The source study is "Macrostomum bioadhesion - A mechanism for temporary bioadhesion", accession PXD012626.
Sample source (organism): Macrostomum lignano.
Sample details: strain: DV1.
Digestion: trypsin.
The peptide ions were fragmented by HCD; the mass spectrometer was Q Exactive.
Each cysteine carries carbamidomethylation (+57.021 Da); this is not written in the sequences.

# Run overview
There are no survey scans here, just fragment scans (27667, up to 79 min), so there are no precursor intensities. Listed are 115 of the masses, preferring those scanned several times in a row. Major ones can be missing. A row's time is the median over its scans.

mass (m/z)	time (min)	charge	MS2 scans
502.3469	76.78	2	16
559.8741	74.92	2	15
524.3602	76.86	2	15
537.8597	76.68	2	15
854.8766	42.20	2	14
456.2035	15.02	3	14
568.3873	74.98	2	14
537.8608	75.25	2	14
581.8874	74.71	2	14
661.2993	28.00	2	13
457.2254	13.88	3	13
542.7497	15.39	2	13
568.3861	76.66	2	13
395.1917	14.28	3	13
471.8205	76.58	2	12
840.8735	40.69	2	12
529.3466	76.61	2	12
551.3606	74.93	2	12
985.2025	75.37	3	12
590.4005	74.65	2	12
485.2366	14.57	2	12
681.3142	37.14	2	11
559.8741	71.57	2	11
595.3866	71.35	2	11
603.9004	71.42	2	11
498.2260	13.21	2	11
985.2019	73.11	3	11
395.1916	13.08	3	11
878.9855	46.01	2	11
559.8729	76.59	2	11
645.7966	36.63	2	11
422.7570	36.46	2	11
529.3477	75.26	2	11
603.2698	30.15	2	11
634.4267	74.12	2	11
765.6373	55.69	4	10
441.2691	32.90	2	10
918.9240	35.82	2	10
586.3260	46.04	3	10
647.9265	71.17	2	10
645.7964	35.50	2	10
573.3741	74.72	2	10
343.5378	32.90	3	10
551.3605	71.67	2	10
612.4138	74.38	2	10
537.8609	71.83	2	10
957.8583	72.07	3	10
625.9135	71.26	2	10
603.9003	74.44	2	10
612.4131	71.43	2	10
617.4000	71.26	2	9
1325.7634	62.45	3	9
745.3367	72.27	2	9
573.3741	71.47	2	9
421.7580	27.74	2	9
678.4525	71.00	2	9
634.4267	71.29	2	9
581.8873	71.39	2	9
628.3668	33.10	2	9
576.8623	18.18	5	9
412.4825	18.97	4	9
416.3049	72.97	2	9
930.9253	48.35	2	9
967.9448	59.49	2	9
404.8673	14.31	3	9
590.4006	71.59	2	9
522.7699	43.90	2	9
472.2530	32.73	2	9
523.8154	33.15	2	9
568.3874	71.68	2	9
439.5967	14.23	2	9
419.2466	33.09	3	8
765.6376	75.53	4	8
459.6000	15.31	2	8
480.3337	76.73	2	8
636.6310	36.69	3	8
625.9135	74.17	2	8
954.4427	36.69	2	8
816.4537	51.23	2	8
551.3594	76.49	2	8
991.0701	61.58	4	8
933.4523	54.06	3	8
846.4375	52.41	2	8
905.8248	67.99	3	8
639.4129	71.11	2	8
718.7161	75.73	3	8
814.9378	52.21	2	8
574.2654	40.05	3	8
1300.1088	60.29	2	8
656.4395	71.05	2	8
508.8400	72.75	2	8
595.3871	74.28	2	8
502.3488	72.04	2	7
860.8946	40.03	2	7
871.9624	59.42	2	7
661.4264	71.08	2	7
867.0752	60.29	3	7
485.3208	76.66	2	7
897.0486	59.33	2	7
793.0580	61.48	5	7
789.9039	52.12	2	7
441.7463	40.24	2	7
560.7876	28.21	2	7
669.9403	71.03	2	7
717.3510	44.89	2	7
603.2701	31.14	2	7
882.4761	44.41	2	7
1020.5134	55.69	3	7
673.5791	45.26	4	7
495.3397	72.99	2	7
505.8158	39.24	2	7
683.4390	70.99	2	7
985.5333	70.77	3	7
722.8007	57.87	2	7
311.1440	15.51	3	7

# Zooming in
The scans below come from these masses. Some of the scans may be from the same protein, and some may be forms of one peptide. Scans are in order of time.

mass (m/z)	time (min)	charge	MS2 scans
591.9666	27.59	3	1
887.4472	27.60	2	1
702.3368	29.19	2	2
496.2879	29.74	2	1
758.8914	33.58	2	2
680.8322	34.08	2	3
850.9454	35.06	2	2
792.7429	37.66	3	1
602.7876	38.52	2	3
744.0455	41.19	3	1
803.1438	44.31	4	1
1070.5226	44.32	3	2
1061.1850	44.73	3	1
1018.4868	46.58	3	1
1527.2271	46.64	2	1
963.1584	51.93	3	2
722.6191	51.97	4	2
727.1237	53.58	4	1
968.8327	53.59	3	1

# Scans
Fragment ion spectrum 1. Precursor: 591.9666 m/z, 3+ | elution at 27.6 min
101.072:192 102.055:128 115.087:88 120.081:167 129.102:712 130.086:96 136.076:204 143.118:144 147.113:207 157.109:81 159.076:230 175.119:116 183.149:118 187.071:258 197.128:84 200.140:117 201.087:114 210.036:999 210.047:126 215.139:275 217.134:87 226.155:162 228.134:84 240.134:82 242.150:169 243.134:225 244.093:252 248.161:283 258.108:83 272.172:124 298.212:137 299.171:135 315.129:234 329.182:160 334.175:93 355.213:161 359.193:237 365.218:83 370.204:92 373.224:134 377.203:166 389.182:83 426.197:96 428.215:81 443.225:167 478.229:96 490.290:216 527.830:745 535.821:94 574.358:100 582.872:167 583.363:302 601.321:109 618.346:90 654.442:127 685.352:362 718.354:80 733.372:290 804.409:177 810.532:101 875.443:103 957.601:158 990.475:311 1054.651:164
Matched peaks:
  101.072 imm Q
  102.055 imm E
  129.102 y1-H2O
  130.086 y1-NH3
  147.113 y1
  215.139 a2
  243.134 b2
  248.161 y2
  258.108 internal DAA
  315.129 internal ENA
  334.175 b6-H2O^2
  359.193 y3-H2O
  377.203 y3
  428.215 internal ADQL
  443.225 internal KENA
  490.290 y4
  601.321 y5-NH3
  618.346 y5
  685.352 b6
  733.372 y6
  804.409 y7
  875.443 y8
  990.475 y9
Likeliest peptide: LEKENAVDAADQLETK
Chance of being right: 99%

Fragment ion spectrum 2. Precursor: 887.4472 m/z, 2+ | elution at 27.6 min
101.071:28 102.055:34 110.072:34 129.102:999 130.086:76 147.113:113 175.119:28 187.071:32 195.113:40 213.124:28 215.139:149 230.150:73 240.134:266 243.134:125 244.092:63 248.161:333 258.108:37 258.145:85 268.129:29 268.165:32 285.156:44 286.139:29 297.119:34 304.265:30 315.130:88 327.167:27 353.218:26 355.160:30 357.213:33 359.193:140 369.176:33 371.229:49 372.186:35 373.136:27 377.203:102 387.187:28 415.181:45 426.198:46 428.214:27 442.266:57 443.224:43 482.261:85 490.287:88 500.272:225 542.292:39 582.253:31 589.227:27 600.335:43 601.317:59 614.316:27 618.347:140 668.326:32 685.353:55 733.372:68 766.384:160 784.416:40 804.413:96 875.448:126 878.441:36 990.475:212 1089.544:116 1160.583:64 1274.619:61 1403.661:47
The same neutral mass as scan 1, in a different charge state and at about the same time. Recurring here: scan 1's y2, y3, y4, y5, y6, y7, y8 and y9.
Matched peaks:
  101.071 imm Q
  102.055 imm E
  129.102 y1-H2O
  130.086 y1-NH3
  147.113 y1
  187.071 internal DA
  215.139 a2
  230.150 y2-H2O
  240.134 internal EK-H2O
  243.134 b2
  244.092 internal EN
  248.161 y2
  258.108 internal DAA
  258.145 internal EK
  285.156 internal NAV
  286.139 internal AVD
  297.119 internal ENA-H2O
  315.130 internal ENA
  353.218 b3-H2O
  359.193 y3-H2O
  369.176 internal EKE-H2O
  371.229 b3
  372.186 internal KEN
  373.136 internal DAAD
  377.203 y3
  387.187 internal EKE
  428.214 internal ADQL
  443.224 internal KENA
  482.261 b4-H2O
  490.287 y4
  500.272 b4
  600.335 y5-H2O
  601.317 y5-NH3
  614.316 b5
  618.347 y5
  668.326 b6-NH3
  685.353 b6
  733.372 y6
  766.384 y14^2
  784.416 b7
  804.413 y7
  875.448 y8
  878.441 prec-H2O^2
  990.475 y9
  1089.544 y10
  1160.583 y11
  1274.619 y12
  1403.661 y13
Likeliest peptide: LEKENAVDAADQLETK
Chance of being right: 99%

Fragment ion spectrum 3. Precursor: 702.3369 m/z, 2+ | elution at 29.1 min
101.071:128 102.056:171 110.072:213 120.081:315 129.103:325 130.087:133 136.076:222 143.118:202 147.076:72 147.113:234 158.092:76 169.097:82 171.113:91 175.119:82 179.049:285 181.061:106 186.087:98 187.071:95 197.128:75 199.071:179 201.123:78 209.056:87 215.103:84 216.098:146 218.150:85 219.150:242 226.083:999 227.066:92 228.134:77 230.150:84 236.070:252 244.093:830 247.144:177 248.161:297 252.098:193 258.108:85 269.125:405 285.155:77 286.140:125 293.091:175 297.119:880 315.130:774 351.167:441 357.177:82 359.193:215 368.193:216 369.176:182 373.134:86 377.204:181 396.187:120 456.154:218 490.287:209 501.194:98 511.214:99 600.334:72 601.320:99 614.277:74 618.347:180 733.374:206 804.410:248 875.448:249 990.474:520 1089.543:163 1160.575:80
Relative to scan 1, this peptide measures about 370.22 Da lighter. The peaks in common include scan 1's y2, y3, y4, y5, y6, y7, y8 and y9. Moved by the same mass: that scan's b6 to 315.130 (b3 here).
Matched peaks:
  101.071 imm Q
  102.056 a1
  129.103 y1-H2O
  130.087 y1-NH3
  143.118 internal AV-CO
  147.113 y1
  158.092 internal NA-CO
  171.113 internal AV
  186.087 internal NA
  187.071 internal DA
  215.103 internal VD
  216.098 a2
  226.083 b2-H2O
  227.066 b2-NH3
  230.150 y2-H2O
  244.093 b2
  248.161 y2
  258.108 internal DAA
  285.155 internal NAV
  286.140 internal AVD
  297.119 b3-H2O
  315.130 b3
  357.177 internal DQL
  359.193 y3-H2O
  373.134 internal DAAD
  377.204 y3
  396.187 b4-H2O
  490.287 y4
  511.214 b5-H2O
  600.334 y5-H2O
  601.320 y5-NH3
  618.347 y5
  733.374 y6
  804.410 y7
  875.448 y8
  990.474 y9
  1089.543 y10
  1160.575 y11
Likeliest peptide: ENAVDAADQLETK
Chance of being right: 99%

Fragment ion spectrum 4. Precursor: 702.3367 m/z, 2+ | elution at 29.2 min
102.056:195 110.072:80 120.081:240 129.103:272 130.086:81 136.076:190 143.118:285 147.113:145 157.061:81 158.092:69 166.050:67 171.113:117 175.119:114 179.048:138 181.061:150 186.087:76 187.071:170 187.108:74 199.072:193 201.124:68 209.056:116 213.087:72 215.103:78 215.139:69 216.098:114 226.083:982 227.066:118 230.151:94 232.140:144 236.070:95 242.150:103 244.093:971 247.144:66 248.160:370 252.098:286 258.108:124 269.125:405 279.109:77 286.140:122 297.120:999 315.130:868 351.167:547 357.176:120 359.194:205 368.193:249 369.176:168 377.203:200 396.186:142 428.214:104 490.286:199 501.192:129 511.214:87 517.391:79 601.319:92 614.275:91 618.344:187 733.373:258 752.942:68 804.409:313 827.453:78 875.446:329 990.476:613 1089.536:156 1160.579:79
Same precursor as scan 3 and at about the same time. Shared peaks include that scan's y4, y5, y6, y7, y8, y9, y10 and y11.
Matched peaks:
  102.056 a1
  129.103 y1-H2O
  130.086 y1-NH3
  143.118 internal AV-CO
  147.113 y1
  158.092 internal NA-CO
  171.113 internal AV
  186.087 internal NA
  187.071 internal DA
  187.108 internal VD-CO
  215.103 internal VD
  216.098 a2
  226.083 b2-H2O
  227.066 b2-NH3
  230.151 y2-H2O
  242.150 internal QL
  244.093 b2
  248.160 y2
  258.108 internal DAA
  286.140 internal AVD
  297.120 b3-H2O
  315.130 b3
  357.176 internal DQL
  359.194 y3-H2O
  377.203 y3
  396.186 b4-H2O
  428.214 internal ADQL
  490.286 y4
  511.214 b5-H2O
  601.319 y5-NH3
  618.344 y5
  733.373 y6
  804.409 y7
  875.446 y8
  990.476 y9
  1089.536 y10
  1160.579 y11
Likeliest peptide: ENAVDAADQLETK
Chance of being right: 99%

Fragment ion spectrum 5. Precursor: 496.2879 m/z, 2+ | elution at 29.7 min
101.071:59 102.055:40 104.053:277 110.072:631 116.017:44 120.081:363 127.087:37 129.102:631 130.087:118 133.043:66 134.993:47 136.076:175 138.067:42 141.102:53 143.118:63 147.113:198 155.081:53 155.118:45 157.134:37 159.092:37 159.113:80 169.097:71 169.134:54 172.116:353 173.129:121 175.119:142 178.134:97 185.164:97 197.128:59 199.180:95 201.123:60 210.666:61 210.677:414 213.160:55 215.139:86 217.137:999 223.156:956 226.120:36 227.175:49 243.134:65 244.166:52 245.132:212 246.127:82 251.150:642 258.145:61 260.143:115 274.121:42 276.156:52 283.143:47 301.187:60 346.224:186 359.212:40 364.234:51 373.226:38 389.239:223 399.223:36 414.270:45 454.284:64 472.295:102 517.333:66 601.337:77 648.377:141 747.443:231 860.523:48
Matched peaks:
  102.055 imm E
  104.053 imm M
  129.102 y1-H2O
  130.087 y1-NH3
  147.113 y1
  217.137 a2
  245.132 b2
  258.145 y2-H2O
  276.156 y2
  359.212 internal VMK
  373.226 internal MKL
  389.239 y3
  472.295 internal LVMK
  517.333 y4
  648.377 y5
  747.443 y6
  860.523 y7
Likeliest peptide: MLVMKLEK
Chance of being right: 99%

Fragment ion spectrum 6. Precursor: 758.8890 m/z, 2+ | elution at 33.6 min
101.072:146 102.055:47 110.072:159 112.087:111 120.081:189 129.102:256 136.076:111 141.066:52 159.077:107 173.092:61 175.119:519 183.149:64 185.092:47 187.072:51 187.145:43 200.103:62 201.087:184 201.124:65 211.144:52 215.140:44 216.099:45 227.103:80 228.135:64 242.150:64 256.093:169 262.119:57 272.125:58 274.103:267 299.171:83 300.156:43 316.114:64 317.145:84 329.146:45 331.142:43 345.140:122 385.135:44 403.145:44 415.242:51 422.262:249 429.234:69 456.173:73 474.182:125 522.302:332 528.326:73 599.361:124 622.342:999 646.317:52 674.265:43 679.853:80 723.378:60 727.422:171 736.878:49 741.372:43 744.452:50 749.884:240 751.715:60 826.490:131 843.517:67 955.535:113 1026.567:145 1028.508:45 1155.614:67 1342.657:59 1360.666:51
Matched peaks:
  101.072 imm Q
  102.055 imm E
  112.087 imm R-NH3
  141.066 b2-H2O
  159.077 b2
  173.092 internal AE-CO
  175.119 y1
  187.072 internal DA
  187.145 internal LT-CO
  200.103 internal QA
  201.087 internal AE
  215.140 internal LT
  228.135 internal VQ
  256.093 b3-H2O
  272.125 internal AEA
  274.103 b3
  299.171 internal VQA
  300.156 internal AEV
  316.114 internal DAE
  317.145 a4
  345.140 b4
  403.145 internal SDAE
  415.242 y3-NH3
  422.262 y7^2
  456.173 b5-H2O
  474.182 b5
  522.302 y9^2
  528.326 y4-NH3
  599.361 y5-NH3
  622.342 y11^2
  674.265 b7
  679.853 y12^2
  723.378 y13^2
  727.422 y6-NH3
  744.452 y6
  749.884 prec-H2O^2
  826.490 y7-NH3
  843.517 y7
  955.535 y8-NH3
  1026.567 y9-NH3
  1155.614 y10-NH3
  1342.657 b13
Likeliest peptide: ASDAEAEVQALTRR
Chance of being right: 99%

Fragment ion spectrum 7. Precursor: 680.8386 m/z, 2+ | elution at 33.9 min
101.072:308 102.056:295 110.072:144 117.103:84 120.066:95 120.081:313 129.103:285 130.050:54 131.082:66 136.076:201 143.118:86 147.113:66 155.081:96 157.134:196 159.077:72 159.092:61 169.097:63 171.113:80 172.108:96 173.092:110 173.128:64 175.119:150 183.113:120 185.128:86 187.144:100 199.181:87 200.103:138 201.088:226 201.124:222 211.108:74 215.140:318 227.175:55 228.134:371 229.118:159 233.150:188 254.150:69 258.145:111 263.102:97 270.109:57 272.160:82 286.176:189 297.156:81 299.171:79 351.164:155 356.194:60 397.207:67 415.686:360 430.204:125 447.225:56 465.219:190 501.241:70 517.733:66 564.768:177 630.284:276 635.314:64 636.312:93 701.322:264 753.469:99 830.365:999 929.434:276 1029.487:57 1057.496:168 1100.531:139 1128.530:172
Matched peaks:
  101.072 imm Q
  102.056 y1-H2O
  120.066 y1
  131.082 internal AS-CO
  157.134 internal AL-CO
  159.077 internal AS
  172.108 internal QA-CO
  173.092 internal AE-CO
  185.128 internal AL
  200.103 internal QA
  201.088 internal AE
  201.124 internal EV-CO
  211.108 internal EV-H2O
  215.140 y2-H2O
  228.134 internal VQ
  229.118 internal EV
  233.150 y2
  286.176 y3-H2O
  299.171 internal VQA
  351.164 b7^2
  415.686 b8^2
  430.204 b4
  465.219 b9^2
  501.241 b5
  564.768 b11^2
  630.284 b6
  701.322 b7
  830.365 b8
  929.434 b9
  1057.496 b10
  1100.531 a11
  1128.530 b11
Likeliest peptide: RASDAEAEVQALT
Chance of being right: 99%

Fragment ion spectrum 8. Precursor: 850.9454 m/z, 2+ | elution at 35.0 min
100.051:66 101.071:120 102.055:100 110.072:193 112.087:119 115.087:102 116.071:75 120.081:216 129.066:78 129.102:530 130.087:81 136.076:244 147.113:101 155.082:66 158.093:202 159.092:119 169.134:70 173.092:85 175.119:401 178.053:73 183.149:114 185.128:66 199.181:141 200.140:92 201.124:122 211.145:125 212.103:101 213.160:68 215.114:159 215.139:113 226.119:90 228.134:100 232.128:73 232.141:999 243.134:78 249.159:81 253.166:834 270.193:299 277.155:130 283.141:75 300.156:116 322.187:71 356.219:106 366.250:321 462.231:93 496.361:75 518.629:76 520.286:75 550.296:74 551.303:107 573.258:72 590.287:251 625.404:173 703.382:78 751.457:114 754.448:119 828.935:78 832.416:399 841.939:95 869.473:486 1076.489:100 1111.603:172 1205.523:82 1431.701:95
Matched peaks:
  101.071 imm Q
  102.055 imm E
  112.087 imm R-NH3
  158.093 y1-NH3
  175.119 y1
  215.114 y2-NH3
  215.139 internal IE-CO
  232.141 y2
  243.134 internal IE
  253.166 b2-NH3
  270.193 b2
  356.219 internal LIE
  366.250 b3-NH3
  462.231 y4
  496.361 b4
  573.258 y5-NH3
  590.287 y5
  625.404 b5
  754.448 b6
  832.416 y7
  841.939 prec-H2O^2
  869.473 b7
  1076.489 y9
  1111.603 b9
  1205.523 y10
  1431.701 y12
Likeliest peptide: IRLIEEDLEQTEGR
Chance of being right: 99%

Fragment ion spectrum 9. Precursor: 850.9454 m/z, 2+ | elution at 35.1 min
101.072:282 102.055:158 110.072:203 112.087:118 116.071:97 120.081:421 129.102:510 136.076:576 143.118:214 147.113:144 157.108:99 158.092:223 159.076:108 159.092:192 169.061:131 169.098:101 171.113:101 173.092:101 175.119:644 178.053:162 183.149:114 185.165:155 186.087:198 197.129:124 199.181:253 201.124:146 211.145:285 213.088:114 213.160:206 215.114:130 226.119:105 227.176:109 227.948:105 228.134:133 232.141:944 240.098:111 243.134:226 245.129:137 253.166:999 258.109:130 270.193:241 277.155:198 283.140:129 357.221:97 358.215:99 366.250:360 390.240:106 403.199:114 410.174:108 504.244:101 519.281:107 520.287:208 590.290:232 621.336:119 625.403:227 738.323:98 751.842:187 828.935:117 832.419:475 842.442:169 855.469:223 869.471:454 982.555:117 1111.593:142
The same precursor as scan 8 and at about the same time. Shared peaks include scan 8's b2, b5, b7, b9, y1, y2, y5 and y7.
Matched peaks:
  101.072 imm Q
  102.055 imm E
  112.087 imm R-NH3
  157.108 y1-H2O
  158.092 y1-NH3
  175.119 y1
  215.114 y2-NH3
  232.141 y2
  253.166 b2-NH3
  270.193 b2
  366.250 b3-NH3
  590.290 y5
  625.403 b5
  832.419 y7
  869.471 b7
  982.555 b8
  1111.593 b9
Likeliest peptide: IRLIEEDLEQTEGR
Chance of being right: 99%

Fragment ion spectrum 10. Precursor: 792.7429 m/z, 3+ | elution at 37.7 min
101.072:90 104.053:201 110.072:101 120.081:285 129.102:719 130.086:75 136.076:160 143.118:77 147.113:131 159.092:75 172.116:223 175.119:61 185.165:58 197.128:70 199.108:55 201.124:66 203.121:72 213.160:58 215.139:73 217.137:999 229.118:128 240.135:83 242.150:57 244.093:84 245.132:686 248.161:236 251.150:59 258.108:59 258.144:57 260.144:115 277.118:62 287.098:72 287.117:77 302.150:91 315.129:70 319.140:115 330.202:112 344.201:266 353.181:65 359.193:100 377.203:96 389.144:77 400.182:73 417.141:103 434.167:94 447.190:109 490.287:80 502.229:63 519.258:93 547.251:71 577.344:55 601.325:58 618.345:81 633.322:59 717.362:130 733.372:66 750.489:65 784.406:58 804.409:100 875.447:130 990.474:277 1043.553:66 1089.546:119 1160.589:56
Against scan 2, this peptide measures about 602.33 Da heavier. Shared peaks include scan 2's y4, y5, y6, y7, y8, y9, y10 and y11.
Matched peaks:
  101.072 imm Q
  104.053 imm M
  129.102 y1-H2O
  130.086 y1-NH3
  147.113 y1
  185.165 internal LV-CO
  213.160 internal LV
  217.137 a2
  240.135 internal EK-H2O
  242.150 internal QL
  244.093 internal EN
  245.132 b2
  248.161 y2
  258.108 internal DAA
  258.144 internal EK
  260.144 internal MK
  315.129 internal ENA
  344.201 b3
  359.193 y3-H2O
  377.203 y3
  400.182 internal NAVD
  490.287 y4
  601.325 y5-NH3
  618.345 y5
  733.372 y6
  804.409 y7
  875.447 y8
  990.474 y9
  1089.546 y10
  1160.589 y11
Likeliest peptide: MLVMKLEKENAVDAADQLETK
Chance of being right: 99%

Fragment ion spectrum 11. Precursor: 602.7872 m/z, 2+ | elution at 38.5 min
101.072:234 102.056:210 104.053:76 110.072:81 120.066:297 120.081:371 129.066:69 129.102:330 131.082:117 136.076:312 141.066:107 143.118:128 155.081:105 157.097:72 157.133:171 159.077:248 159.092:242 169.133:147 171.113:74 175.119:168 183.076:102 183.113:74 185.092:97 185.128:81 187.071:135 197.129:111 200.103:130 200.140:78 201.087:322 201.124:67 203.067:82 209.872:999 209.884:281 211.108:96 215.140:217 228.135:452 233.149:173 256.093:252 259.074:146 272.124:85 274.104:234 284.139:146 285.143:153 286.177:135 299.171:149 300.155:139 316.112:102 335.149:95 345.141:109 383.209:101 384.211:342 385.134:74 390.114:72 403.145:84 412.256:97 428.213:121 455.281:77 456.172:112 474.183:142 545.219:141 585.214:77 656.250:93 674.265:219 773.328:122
Relative to scan 7, the neutral mass is about 156.10 Da lighter. Recurring here: scan 7's y1 and y2. Moved by the same mass: that scan's b4 to 274.104 (b3 here), b5 to 345.141 (b4 here), b6 to 474.183 (b5 here), b7 to 545.219 (b6 here), b8 to 674.265 (b7 here).
Matched peaks:
  101.072 imm Q
  102.056 y1-H2O
  120.066 y1
  131.082 a2
  141.066 b2-H2O
  159.077 b2
  215.140 y2-H2O
  233.149 y2
  256.093 b3-H2O
  272.124 internal AEA
  274.104 b3
  286.177 y3-H2O
  299.171 internal VQA
  300.155 internal AEV
  316.112 internal DAE
  345.141 b4
  403.145 internal SDAE
  412.256 internal VQAL
  428.213 internal AEVQ
  456.172 b5-H2O
  474.183 b5
  545.219 b6
  656.250 b7-H2O
  674.265 b7
  773.328 b8
Likeliest peptide: ASDAEAEVQALT
Chance of being right: 99%

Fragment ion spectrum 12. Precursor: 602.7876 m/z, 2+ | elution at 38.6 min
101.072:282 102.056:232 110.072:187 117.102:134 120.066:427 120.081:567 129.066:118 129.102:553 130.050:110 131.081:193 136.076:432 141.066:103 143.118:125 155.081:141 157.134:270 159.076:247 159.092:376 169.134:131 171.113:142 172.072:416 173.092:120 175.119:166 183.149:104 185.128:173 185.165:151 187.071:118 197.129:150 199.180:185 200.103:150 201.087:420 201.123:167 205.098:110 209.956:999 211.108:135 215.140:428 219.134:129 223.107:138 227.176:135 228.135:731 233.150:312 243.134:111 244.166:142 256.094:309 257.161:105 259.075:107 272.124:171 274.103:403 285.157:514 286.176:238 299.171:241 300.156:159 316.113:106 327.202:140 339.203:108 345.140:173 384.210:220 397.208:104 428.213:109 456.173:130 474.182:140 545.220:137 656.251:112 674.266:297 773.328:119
The same precursor as scan 11 and at about the same time. The peaks in common include that scan's b3, b4, b5, b6, b7, b8, y1 and y2.
Matched peaks:
  101.072 imm Q
  102.056 y1-H2O
  120.066 y1
  131.081 a2
  141.066 b2-H2O
  159.076 b2
  215.140 y2-H2O
  233.150 y2
  256.094 b3-H2O
  272.124 internal AEA
  274.103 b3
  286.176 y3-H2O
  299.171 internal VQA
  300.156 internal AEV
  316.113 internal DAE
  345.140 b4
  428.213 internal AEVQ
  456.173 b5-H2O
  474.182 b5
  545.220 b6
  656.251 b7-H2O
  674.266 b7
  773.328 b8
Likeliest peptide: ASDAEAEVQALT
Chance of being right: 99%

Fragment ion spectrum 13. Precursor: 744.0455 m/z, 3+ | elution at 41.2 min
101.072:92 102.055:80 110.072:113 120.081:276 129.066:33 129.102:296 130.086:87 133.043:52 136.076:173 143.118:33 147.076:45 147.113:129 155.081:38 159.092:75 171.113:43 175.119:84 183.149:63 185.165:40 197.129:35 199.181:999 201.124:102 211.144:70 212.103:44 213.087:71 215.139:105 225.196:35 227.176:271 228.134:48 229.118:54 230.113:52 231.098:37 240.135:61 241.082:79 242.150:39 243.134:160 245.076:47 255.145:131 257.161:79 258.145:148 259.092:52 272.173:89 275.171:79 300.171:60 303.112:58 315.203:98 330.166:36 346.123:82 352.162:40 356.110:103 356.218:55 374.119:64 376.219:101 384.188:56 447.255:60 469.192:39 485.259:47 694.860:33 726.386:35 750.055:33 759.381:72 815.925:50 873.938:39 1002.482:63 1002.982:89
Matched peaks:
  101.072 imm Q
  102.055 imm E
  129.102 y1-H2O
  130.086 y1-NH3
  147.113 y1
  199.181 a2
  227.176 b2
  257.161 y2-H2O
  258.145 y2-NH3
  275.171 y2
  356.110 internal EED-H2O
  356.218 b3
  374.119 internal EED
  376.219 y3
  447.255 y4
  485.259 b4
  694.860 y12^2
  759.381 y13^2
  815.925 y14^2
  1002.482 y17^2
  1002.982 y17^2 13C
Likeliest peptide: LIEEDLEQTEGRLQEATQK
Chance of being right: 99%

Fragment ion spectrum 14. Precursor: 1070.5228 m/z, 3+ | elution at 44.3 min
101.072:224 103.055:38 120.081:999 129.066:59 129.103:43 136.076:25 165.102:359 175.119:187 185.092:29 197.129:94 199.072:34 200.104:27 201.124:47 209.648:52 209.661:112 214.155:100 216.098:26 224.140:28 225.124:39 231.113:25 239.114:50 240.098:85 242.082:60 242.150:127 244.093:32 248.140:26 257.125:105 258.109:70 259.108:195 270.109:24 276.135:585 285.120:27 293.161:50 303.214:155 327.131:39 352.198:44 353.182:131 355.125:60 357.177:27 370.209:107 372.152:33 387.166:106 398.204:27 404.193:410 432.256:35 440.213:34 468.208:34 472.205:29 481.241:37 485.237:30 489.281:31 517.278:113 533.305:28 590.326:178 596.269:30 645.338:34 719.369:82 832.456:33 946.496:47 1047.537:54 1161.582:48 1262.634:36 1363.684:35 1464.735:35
Matched peaks:
  101.072 imm Q
  120.081 imm F
  175.119 y1
  200.104 internal AQ
  201.124 internal SL
  214.155 internal QL-CO
  216.098 internal TN
  240.098 internal QE-H2O
  242.150 internal QL
  244.093 internal QD
  248.140 a2
  257.125 internal QQ
  258.109 internal QE
  259.108 b2-NH3
  276.135 b2
  303.214 y2
  357.177 internal QDL
  370.209 internal QQL
  372.152 internal QQD
  387.166 b3-NH3
  404.193 b3
  432.256 y3
  472.205 internal QDLD
  485.237 internal LQQD
  489.281 a4
  517.278 b4
  533.305 y4
  590.326 y5
  645.338 b5
  719.369 y6
  832.456 y7
  946.496 y8
  1047.537 y9
  1161.582 y10
  1262.634 y11
  1363.684 y12
  1464.735 y13
Likeliest peptide: FQQLQQDLDTAQESLTTTNTNLEGTEKR
Chance of being right: 99%

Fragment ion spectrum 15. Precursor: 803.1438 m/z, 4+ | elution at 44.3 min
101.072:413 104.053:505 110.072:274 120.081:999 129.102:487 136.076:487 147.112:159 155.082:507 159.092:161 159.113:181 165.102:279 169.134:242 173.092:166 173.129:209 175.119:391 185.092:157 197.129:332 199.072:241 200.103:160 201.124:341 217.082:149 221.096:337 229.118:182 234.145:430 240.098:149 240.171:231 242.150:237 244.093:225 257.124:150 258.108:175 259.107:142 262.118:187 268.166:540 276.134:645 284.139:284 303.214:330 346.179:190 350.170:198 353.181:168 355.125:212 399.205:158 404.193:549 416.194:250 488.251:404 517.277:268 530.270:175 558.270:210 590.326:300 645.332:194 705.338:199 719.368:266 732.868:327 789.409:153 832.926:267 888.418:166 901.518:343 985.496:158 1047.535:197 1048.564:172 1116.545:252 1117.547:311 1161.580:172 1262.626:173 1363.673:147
Same neutral mass as scan 14, in a different charge state and at about the same time. Recurring here: scan 14's y1, y2, y5, y6, y9, y10, y11 and y12.
Matched peaks:
  101.072 imm Q
  120.081 imm F
  175.119 y1
  259.107 b2-NH3
  276.134 b2
  303.214 y2
  404.193 b3
  517.277 b4
  590.326 y5
  645.332 b5
  719.368 y6
  732.868 y13^2
  789.409 y14^2
  832.926 y15^2
  888.418 b7
  1047.535 y9
  1161.580 y10
  1262.626 y11
  1363.673 y12
Likeliest peptide: FQQLQQDLDTAQESLTTTNTNLEGTEKR
Chance of being right: 99%

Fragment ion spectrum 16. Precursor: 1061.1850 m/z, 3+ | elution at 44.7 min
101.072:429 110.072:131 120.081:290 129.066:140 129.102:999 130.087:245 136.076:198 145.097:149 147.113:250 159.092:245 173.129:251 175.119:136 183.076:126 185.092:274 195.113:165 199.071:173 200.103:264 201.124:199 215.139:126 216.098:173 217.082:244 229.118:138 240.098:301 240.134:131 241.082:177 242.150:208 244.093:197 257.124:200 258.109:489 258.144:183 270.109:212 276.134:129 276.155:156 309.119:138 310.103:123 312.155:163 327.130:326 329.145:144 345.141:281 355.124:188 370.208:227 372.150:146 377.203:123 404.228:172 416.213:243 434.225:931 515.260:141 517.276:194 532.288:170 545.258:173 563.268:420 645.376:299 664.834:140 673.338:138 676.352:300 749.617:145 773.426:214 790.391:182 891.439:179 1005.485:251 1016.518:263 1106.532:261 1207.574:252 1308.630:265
Matched peaks:
  101.072 imm Q
  120.081 imm F
  129.102 y1-H2O
  130.087 y1-NH3
  147.113 y1
  173.129 internal SL-CO
  199.071 internal DT-H2O
  200.103 internal AQ
  201.124 internal SL
  215.139 internal LT
  216.098 internal TN
  217.082 internal DT
  229.118 internal DL
  240.098 internal QE-H2O
  242.150 internal QL
  244.093 internal QD
  257.124 internal QQ
  258.109 internal QE
  258.144 y2-H2O
  276.134 internal FQ
  276.155 y2
  327.130 internal QES-H2O
  329.145 internal AQE
  345.141 internal QES
  370.208 internal QQL
  372.150 internal QQD
  377.203 y3
  404.228 b3
  416.213 y4-H2O
  434.225 y4
  515.260 b4-NH3
  517.276 internal FQQL
  532.288 b4
  545.258 y5-H2O
  563.268 y5
  645.376 b5
  664.834 b11-NH3^2
  673.338 b11^2
  676.352 y6
  773.426 b6
  790.391 y7
  891.439 y8
  1005.485 y9
  1016.518 b8
  1106.532 y10
  1207.574 y11
  1308.630 y12
Likeliest peptide: KFQQLQQDLDTAQESLTTTNTNLEGTEK
Chance of being right: 99%

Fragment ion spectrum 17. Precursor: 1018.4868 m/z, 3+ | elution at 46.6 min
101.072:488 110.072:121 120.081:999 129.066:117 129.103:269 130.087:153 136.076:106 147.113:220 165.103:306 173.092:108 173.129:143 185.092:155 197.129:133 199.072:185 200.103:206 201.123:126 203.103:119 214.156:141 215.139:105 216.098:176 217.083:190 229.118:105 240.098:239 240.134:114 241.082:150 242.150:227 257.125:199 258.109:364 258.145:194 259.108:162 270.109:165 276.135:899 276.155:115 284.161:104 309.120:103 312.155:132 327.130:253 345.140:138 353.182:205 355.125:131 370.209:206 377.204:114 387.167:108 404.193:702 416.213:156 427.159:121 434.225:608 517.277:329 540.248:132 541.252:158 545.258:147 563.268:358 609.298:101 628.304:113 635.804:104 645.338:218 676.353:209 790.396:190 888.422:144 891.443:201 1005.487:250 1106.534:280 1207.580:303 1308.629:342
Against scan 16, the neutral mass is about 128.09 Da lighter. Recurring here: that scan's y5, y6, y7, y8, y9, y10, y11 and y12. Moved by the same mass: that scan's b3 to 276.135 (b2 here), b4 to 404.193 (b3 here), b5 to 517.277 (b4 here), b6 to 645.338 (b5 here), b8 to 888.422 (b7 here).
Matched peaks:
  101.072 imm Q
  120.081 imm F
  129.103 y1-H2O
  130.087 y1-NH3
  147.113 y1
  173.092 internal TA
  173.129 internal SL-CO
  185.092 internal TT-H2O
  197.129 internal LT-H2O
  199.072 internal DT-H2O
  200.103 internal AQ
  201.123 internal SL
  203.103 internal TT
  214.156 internal QL-CO
  215.139 internal LT
  216.098 internal TN
  217.083 internal DT
  229.118 internal DL
  240.098 internal QE-H2O
  242.150 internal QL
  257.125 internal QQ
  258.109 internal QE
  258.145 y2-H2O
  259.108 b2-NH3
  276.135 b2
  276.155 y2
  327.130 internal QES-H2O
  345.140 internal QES
  370.209 internal QQL
  377.204 y3
  387.167 b3-NH3
  404.193 b3
  416.213 y4-H2O
  434.225 y4
  517.277 b4
  545.258 y5-H2O
  563.268 y5
  628.304 b5-NH3
  645.338 b5
  676.353 y6
  790.396 y7
  888.422 b7
  891.443 y8
  1005.487 y9
  1106.534 y10
  1207.580 y11
  1308.629 y12
Likeliest peptide: FQQLQQDLDTAQESLTTTNTNLEGTEK
Chance of being right: 99%

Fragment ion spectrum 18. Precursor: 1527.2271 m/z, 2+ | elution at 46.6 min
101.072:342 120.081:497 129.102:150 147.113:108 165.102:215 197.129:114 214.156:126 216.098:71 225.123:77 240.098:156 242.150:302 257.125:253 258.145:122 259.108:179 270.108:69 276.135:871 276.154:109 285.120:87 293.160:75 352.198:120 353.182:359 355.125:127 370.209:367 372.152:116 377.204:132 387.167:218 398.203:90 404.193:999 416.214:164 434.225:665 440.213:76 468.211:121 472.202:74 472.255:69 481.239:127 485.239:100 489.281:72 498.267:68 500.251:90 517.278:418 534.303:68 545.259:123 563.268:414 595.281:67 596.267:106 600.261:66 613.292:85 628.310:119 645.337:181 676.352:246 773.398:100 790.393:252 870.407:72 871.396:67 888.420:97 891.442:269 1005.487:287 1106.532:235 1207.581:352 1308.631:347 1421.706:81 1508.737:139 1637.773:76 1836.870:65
Same neutral mass as scan 17, at another charge and at about the same time. Shared peaks include scan 17's y5, y6, y7, y8, y9, y10, y11 and y12.
Matched peaks:
  101.072 imm Q
  120.081 imm F
  129.102 y1-H2O
  147.113 y1
  214.156 internal QL-CO
  216.098 internal TN
  242.150 internal QL
  257.125 internal QQ
  258.145 y2-H2O
  259.108 b2-NH3
  276.135 b2
  276.154 y2
  370.209 internal QQL
  372.152 internal QQD
  377.204 y3
  387.167 b3-NH3
  404.193 b3
  416.214 y4-H2O
  434.225 y4
  472.202 internal QDLD
  485.239 internal LQQD
  489.281 a4
  498.267 internal QQLQ
  500.251 b4-NH3
  517.278 b4
  545.259 y5-H2O
  563.268 y5
  628.310 b5-NH3
  645.337 b5
  676.352 y6
  773.398 b6
  790.393 y7
  870.407 b7-H2O
  871.396 b7-NH3
  888.420 b7
  891.442 y8
  1005.487 y9
  1106.532 y10
  1207.581 y11
  1308.631 y12
  1421.706 y13
  1508.737 y14
  1836.870 y17
Likeliest peptide: FQQLQQDLDTAQESLTTTNTNLEGTEK
Chance of being right: 99%

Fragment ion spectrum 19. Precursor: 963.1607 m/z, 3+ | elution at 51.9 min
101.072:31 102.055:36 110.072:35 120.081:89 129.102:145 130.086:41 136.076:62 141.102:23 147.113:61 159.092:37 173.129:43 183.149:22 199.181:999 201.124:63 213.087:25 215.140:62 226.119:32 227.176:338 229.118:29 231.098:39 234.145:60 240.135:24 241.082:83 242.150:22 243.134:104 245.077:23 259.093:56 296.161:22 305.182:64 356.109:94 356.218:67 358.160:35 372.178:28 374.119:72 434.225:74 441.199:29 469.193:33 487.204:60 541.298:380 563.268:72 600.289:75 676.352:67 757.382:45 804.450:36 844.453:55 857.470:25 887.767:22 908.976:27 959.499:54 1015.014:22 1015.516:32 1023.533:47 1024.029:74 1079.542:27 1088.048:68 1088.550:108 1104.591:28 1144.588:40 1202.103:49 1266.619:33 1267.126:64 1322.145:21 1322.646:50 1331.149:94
Against scan 13, the neutral mass is about 657.35 Da heavier. The peaks in common include scan 13's b2, b3 and y1. Shifted by that mass, divided by the ion's charge: that scan's y4 to 1104.591 (y10 here), y12^2 to 1023.533 (y18^2 here), y13^2 to 1088.048 (y19^2 here), y14^2 to 1144.588 (y20^2 here), y17^2 to 1331.149 (y23^2 here).
Matched peaks:
  101.072 imm Q
  102.055 imm E
  129.102 y1-H2O
  130.086 y1-NH3
  147.113 y1
  199.181 a2
  201.124 internal DL-CO
  213.087 internal TE-H2O
  215.140 internal IE-CO
  227.176 b2
  229.118 internal DL
  231.098 internal TE
  234.145 y2
  241.082 internal EE-H2O
  242.150 internal LQ
  243.134 internal IE
  245.077 internal ED
  259.093 internal EE
  305.182 y3
  356.109 internal EED-H2O
  356.218 b3
  358.160 internal EDL
  372.178 internal IEE
  374.119 internal EED
  434.225 y4
  487.204 internal IEED
  563.268 y5
  600.289 b5
  676.352 y6
  804.450 y7
  844.453 y15^2
  887.767 y23^3
  908.976 y16^2
  959.499 y17^2
  1015.014 y18-NH3^2
  1015.516 y18-NH3^2 13C
  1023.533 y18^2
  1024.029 y18^2 13C
  1079.542 y19-NH3^2
  1088.048 y19^2
  1088.550 y19^2 13C
  1104.591 y10
  1144.588 y20^2
  1202.103 y21^2
  1266.619 y22^2
  1267.126 y22^2 13C
  1322.145 y23-H2O^2
  1322.646 y23-NH3^2
  1331.149 y23^2
Likeliest peptide: LIEEDLEQTEGRLQEATQKLEEASK
Chance of being right: 90%

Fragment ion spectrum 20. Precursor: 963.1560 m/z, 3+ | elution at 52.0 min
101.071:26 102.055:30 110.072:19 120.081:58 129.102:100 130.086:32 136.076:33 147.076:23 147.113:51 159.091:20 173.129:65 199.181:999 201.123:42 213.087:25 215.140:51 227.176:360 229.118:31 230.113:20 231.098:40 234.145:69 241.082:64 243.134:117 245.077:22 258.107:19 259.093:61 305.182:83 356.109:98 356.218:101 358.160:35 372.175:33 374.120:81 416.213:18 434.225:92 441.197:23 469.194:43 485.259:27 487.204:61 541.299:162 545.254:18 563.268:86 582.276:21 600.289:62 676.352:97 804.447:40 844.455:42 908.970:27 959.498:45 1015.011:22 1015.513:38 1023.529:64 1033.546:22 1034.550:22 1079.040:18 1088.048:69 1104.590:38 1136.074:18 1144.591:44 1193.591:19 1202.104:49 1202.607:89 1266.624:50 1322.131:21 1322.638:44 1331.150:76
The same precursor as scan 19 and at about the same time. The peaks in common include that scan's y16^2, y17^2, y18^2, y19^2, y20^2, y21^2, y22^2 and y23^2.
Matched peaks:
  101.071 imm Q
  102.055 imm E
  129.102 y1-H2O
  130.086 y1-NH3
  147.113 y1
  199.181 a2
  201.123 internal DL-CO
  213.087 internal TE-H2O
  215.140 internal IE-CO
  227.176 b2
  229.118 internal DL
  230.113 internal QT
  231.098 internal TE
  234.145 y2
  241.082 internal EE-H2O
  243.134 internal IE
  245.077 internal ED
  258.107 internal EQ
  259.093 internal EE
  305.182 y3
  356.109 internal EED-H2O
  356.218 b3
  358.160 internal EDL
  372.175 internal IEE
  374.120 internal EED
  416.213 y4-H2O
  434.225 y4
  485.259 b4
  487.204 internal IEED
  545.254 y5-H2O
  563.268 y5
  582.276 b5-H2O
  600.289 b5
  676.352 y6
  804.447 y7
  844.455 y15^2
  908.970 y16^2
  959.498 y17^2
  1015.011 y18-NH3^2
  1015.513 y18-NH3^2 13C
  1023.529 y18^2
  1033.546 y9
  1034.550 y9 13C
  1079.040 y19-H2O^2
  1088.048 y19^2
  1104.590 y10
  1136.074 y20-NH3^2
  1144.591 y20^2
  1193.591 y21-NH3^2
  1202.104 y21^2
  1202.607 y21^2 13C
  1266.624 y22^2
  1322.131 y23-H2O^2
  1322.638 y23-NH3^2
  1331.150 y23^2
Likeliest peptide: LIEEDLEQTEGRLQEATQKLEEASK
Chance of being right: 99%

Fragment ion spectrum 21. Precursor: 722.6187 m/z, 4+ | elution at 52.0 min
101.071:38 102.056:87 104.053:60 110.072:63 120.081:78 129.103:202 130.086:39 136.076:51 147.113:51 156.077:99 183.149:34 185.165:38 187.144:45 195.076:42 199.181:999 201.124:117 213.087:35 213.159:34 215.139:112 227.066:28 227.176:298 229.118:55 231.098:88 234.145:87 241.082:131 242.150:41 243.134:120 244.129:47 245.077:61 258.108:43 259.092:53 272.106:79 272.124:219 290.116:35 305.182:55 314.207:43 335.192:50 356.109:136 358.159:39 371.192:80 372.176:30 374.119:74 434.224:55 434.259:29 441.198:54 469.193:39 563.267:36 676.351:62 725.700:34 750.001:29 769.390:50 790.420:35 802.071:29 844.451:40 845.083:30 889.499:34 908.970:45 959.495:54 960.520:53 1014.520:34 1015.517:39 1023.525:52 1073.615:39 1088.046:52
Same neutral mass as scan 20, at another charge and at about the same time. The peaks in common include scan 20's y4, y5, y6, y15^2, y16^2, y17^2, y18^2 and y19^2.
Matched peaks:
  101.071 imm Q
  102.056 imm E
  129.103 y1-H2O
  130.086 y1-NH3
  147.113 y1
  199.181 a2
  227.176 b2
  234.145 y2
  305.182 y3
  356.109 internal EED-H2O
  358.159 internal EDL
  371.192 internal LEQ
  372.176 internal IEE
  374.119 internal EED
  434.224 y4
  563.267 y5
  676.351 y6
  725.700 y19^3
  844.451 y15^2
  908.970 y16^2
  959.495 y17^2
  1014.520 y18-H2O^2
  1023.525 y18^2
  1088.046 y19^2
Likeliest peptide: LIEEDLEQTEGRLQEATQKLEEASK
Chance of being right: 99%

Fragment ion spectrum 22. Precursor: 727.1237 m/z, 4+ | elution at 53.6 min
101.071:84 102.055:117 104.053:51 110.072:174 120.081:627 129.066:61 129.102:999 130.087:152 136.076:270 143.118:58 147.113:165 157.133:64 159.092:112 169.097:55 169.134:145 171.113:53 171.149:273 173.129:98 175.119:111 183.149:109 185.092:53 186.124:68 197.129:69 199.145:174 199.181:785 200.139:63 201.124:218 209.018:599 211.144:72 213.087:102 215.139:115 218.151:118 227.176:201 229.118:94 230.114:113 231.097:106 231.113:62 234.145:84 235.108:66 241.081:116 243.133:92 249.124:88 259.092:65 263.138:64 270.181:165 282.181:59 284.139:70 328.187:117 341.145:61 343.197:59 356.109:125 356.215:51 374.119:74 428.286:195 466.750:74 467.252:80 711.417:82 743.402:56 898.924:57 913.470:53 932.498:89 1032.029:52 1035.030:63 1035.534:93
Matched peaks:
  101.071 imm Q
  102.055 imm E
  129.102 y1-H2O
  130.087 y1-NH3
  147.113 y1
  199.181 a2
  227.176 b2
  234.145 y2
  356.215 b3
  466.750 y8^2
  467.252 b4-H2O
  932.498 y8
  1032.029 y18^2
Likeliest peptide: LIEEDLEQTETRLTEATQKLEEASK with an M+1 precursor
Chance of being right: 90%

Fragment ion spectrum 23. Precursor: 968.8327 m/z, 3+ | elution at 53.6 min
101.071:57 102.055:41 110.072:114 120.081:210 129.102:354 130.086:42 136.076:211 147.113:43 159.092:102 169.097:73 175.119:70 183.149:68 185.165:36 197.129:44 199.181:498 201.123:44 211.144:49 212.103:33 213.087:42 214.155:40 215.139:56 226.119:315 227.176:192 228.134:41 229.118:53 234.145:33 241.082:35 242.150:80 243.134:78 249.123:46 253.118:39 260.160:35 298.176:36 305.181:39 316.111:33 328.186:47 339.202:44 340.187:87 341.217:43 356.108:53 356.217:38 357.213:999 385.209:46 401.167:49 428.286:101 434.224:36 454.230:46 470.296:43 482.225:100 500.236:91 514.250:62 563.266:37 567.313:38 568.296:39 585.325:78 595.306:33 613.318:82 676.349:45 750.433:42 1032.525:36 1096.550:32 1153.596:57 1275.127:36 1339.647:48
Matched peaks:
  101.071 imm Q
  102.055 imm E
  129.102 y1-H2O
  130.086 y1-NH3
  147.113 y1
  199.181 a2
  227.176 b2
  234.145 y2
  305.181 y3
  356.217 b3
  434.224 y4
  563.266 y5
  676.349 y6
  1096.550 y19^2
  1275.127 y22^2
  1339.647 y23^2
Likeliest peptide: LIEEDLEQTETRLTEATQKLEEASK
Chance of being right: 90%

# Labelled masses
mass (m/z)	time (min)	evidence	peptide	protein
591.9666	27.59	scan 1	LEKENAVDAADQLETK	Tropomyosin (A0A1I8HY95)
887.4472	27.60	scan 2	LEKENAVDAADQLETK	Tropomyosin (A0A1I8HY95)
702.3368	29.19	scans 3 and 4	ENAVDAADQLETK	Tropomyosin (A0A1I8HY95)
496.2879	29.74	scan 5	MLVMKLEK	Tropomyosin (A0A1I8HY95)
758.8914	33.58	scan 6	ASDAEAEVQALTRR	Tropomyosin (A0A1I8HY95)
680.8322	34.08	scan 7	RASDAEAEVQALT	Tropomyosin (A0A1I8HY95)
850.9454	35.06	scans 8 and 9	IRLIEEDLEQTEGR	Tropomyosin (A0A1I8HY95)
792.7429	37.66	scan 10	MLVMKLEKENAVDAADQLETK	Tropomyosin (A0A1I8HY95)
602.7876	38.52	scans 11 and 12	ASDAEAEVQALT	Tropomyosin (A0A1I8HY95)
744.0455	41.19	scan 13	LIEEDLEQTEGRLQEATQK	Tropomyosin (A0A1I8HY95)
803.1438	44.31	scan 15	FQQLQQDLDTAQESLTTTNTNLEGTEKR	Tropomyosin (A0A1I8HY95)
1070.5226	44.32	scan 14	FQQLQQDLDTAQESLTTTNTNLEGTEKR	Tropomyosin (A0A1I8HY95)
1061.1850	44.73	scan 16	KFQQLQQDLDTAQESLTTTNTNLEGTEK	Tropomyosin (A0A1I8HY95)
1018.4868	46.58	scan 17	FQQLQQDLDTAQESLTTTNTNLEGTEK	Tropomyosin (A0A1I8HY95)
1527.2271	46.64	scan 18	FQQLQQDLDTAQESLTTTNTNLEGTEK	Tropomyosin (A0A1I8HY95)
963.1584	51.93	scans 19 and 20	LIEEDLEQTEGRLQEATQKLEEASK	Tropomyosin (A0A1I8HY95)
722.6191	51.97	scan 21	LIEEDLEQTEGRLQEATQKLEEASK	Tropomyosin (A0A1I8HY95)
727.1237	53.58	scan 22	LIEEDLEQTETRLTEATQKLEEASK with an M+1 precursor	a variant or close relative of Tropomyosin (A0A1I8HY95)
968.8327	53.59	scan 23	LIEEDLEQTETRLTEATQKLEEASK	a variant or close relative of Tropomyosin (A0A1I8HY95)

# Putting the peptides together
- Scans 1, 2, 3, 4, 5, 6, 7, 8, 9, 10, 11, 12, 13, 14, 15, 16, 17, 18, 19, 20, 21, 22 and 23: 14 peptides of Tropomyosin (A0A1I8HY95) or of its close relatives.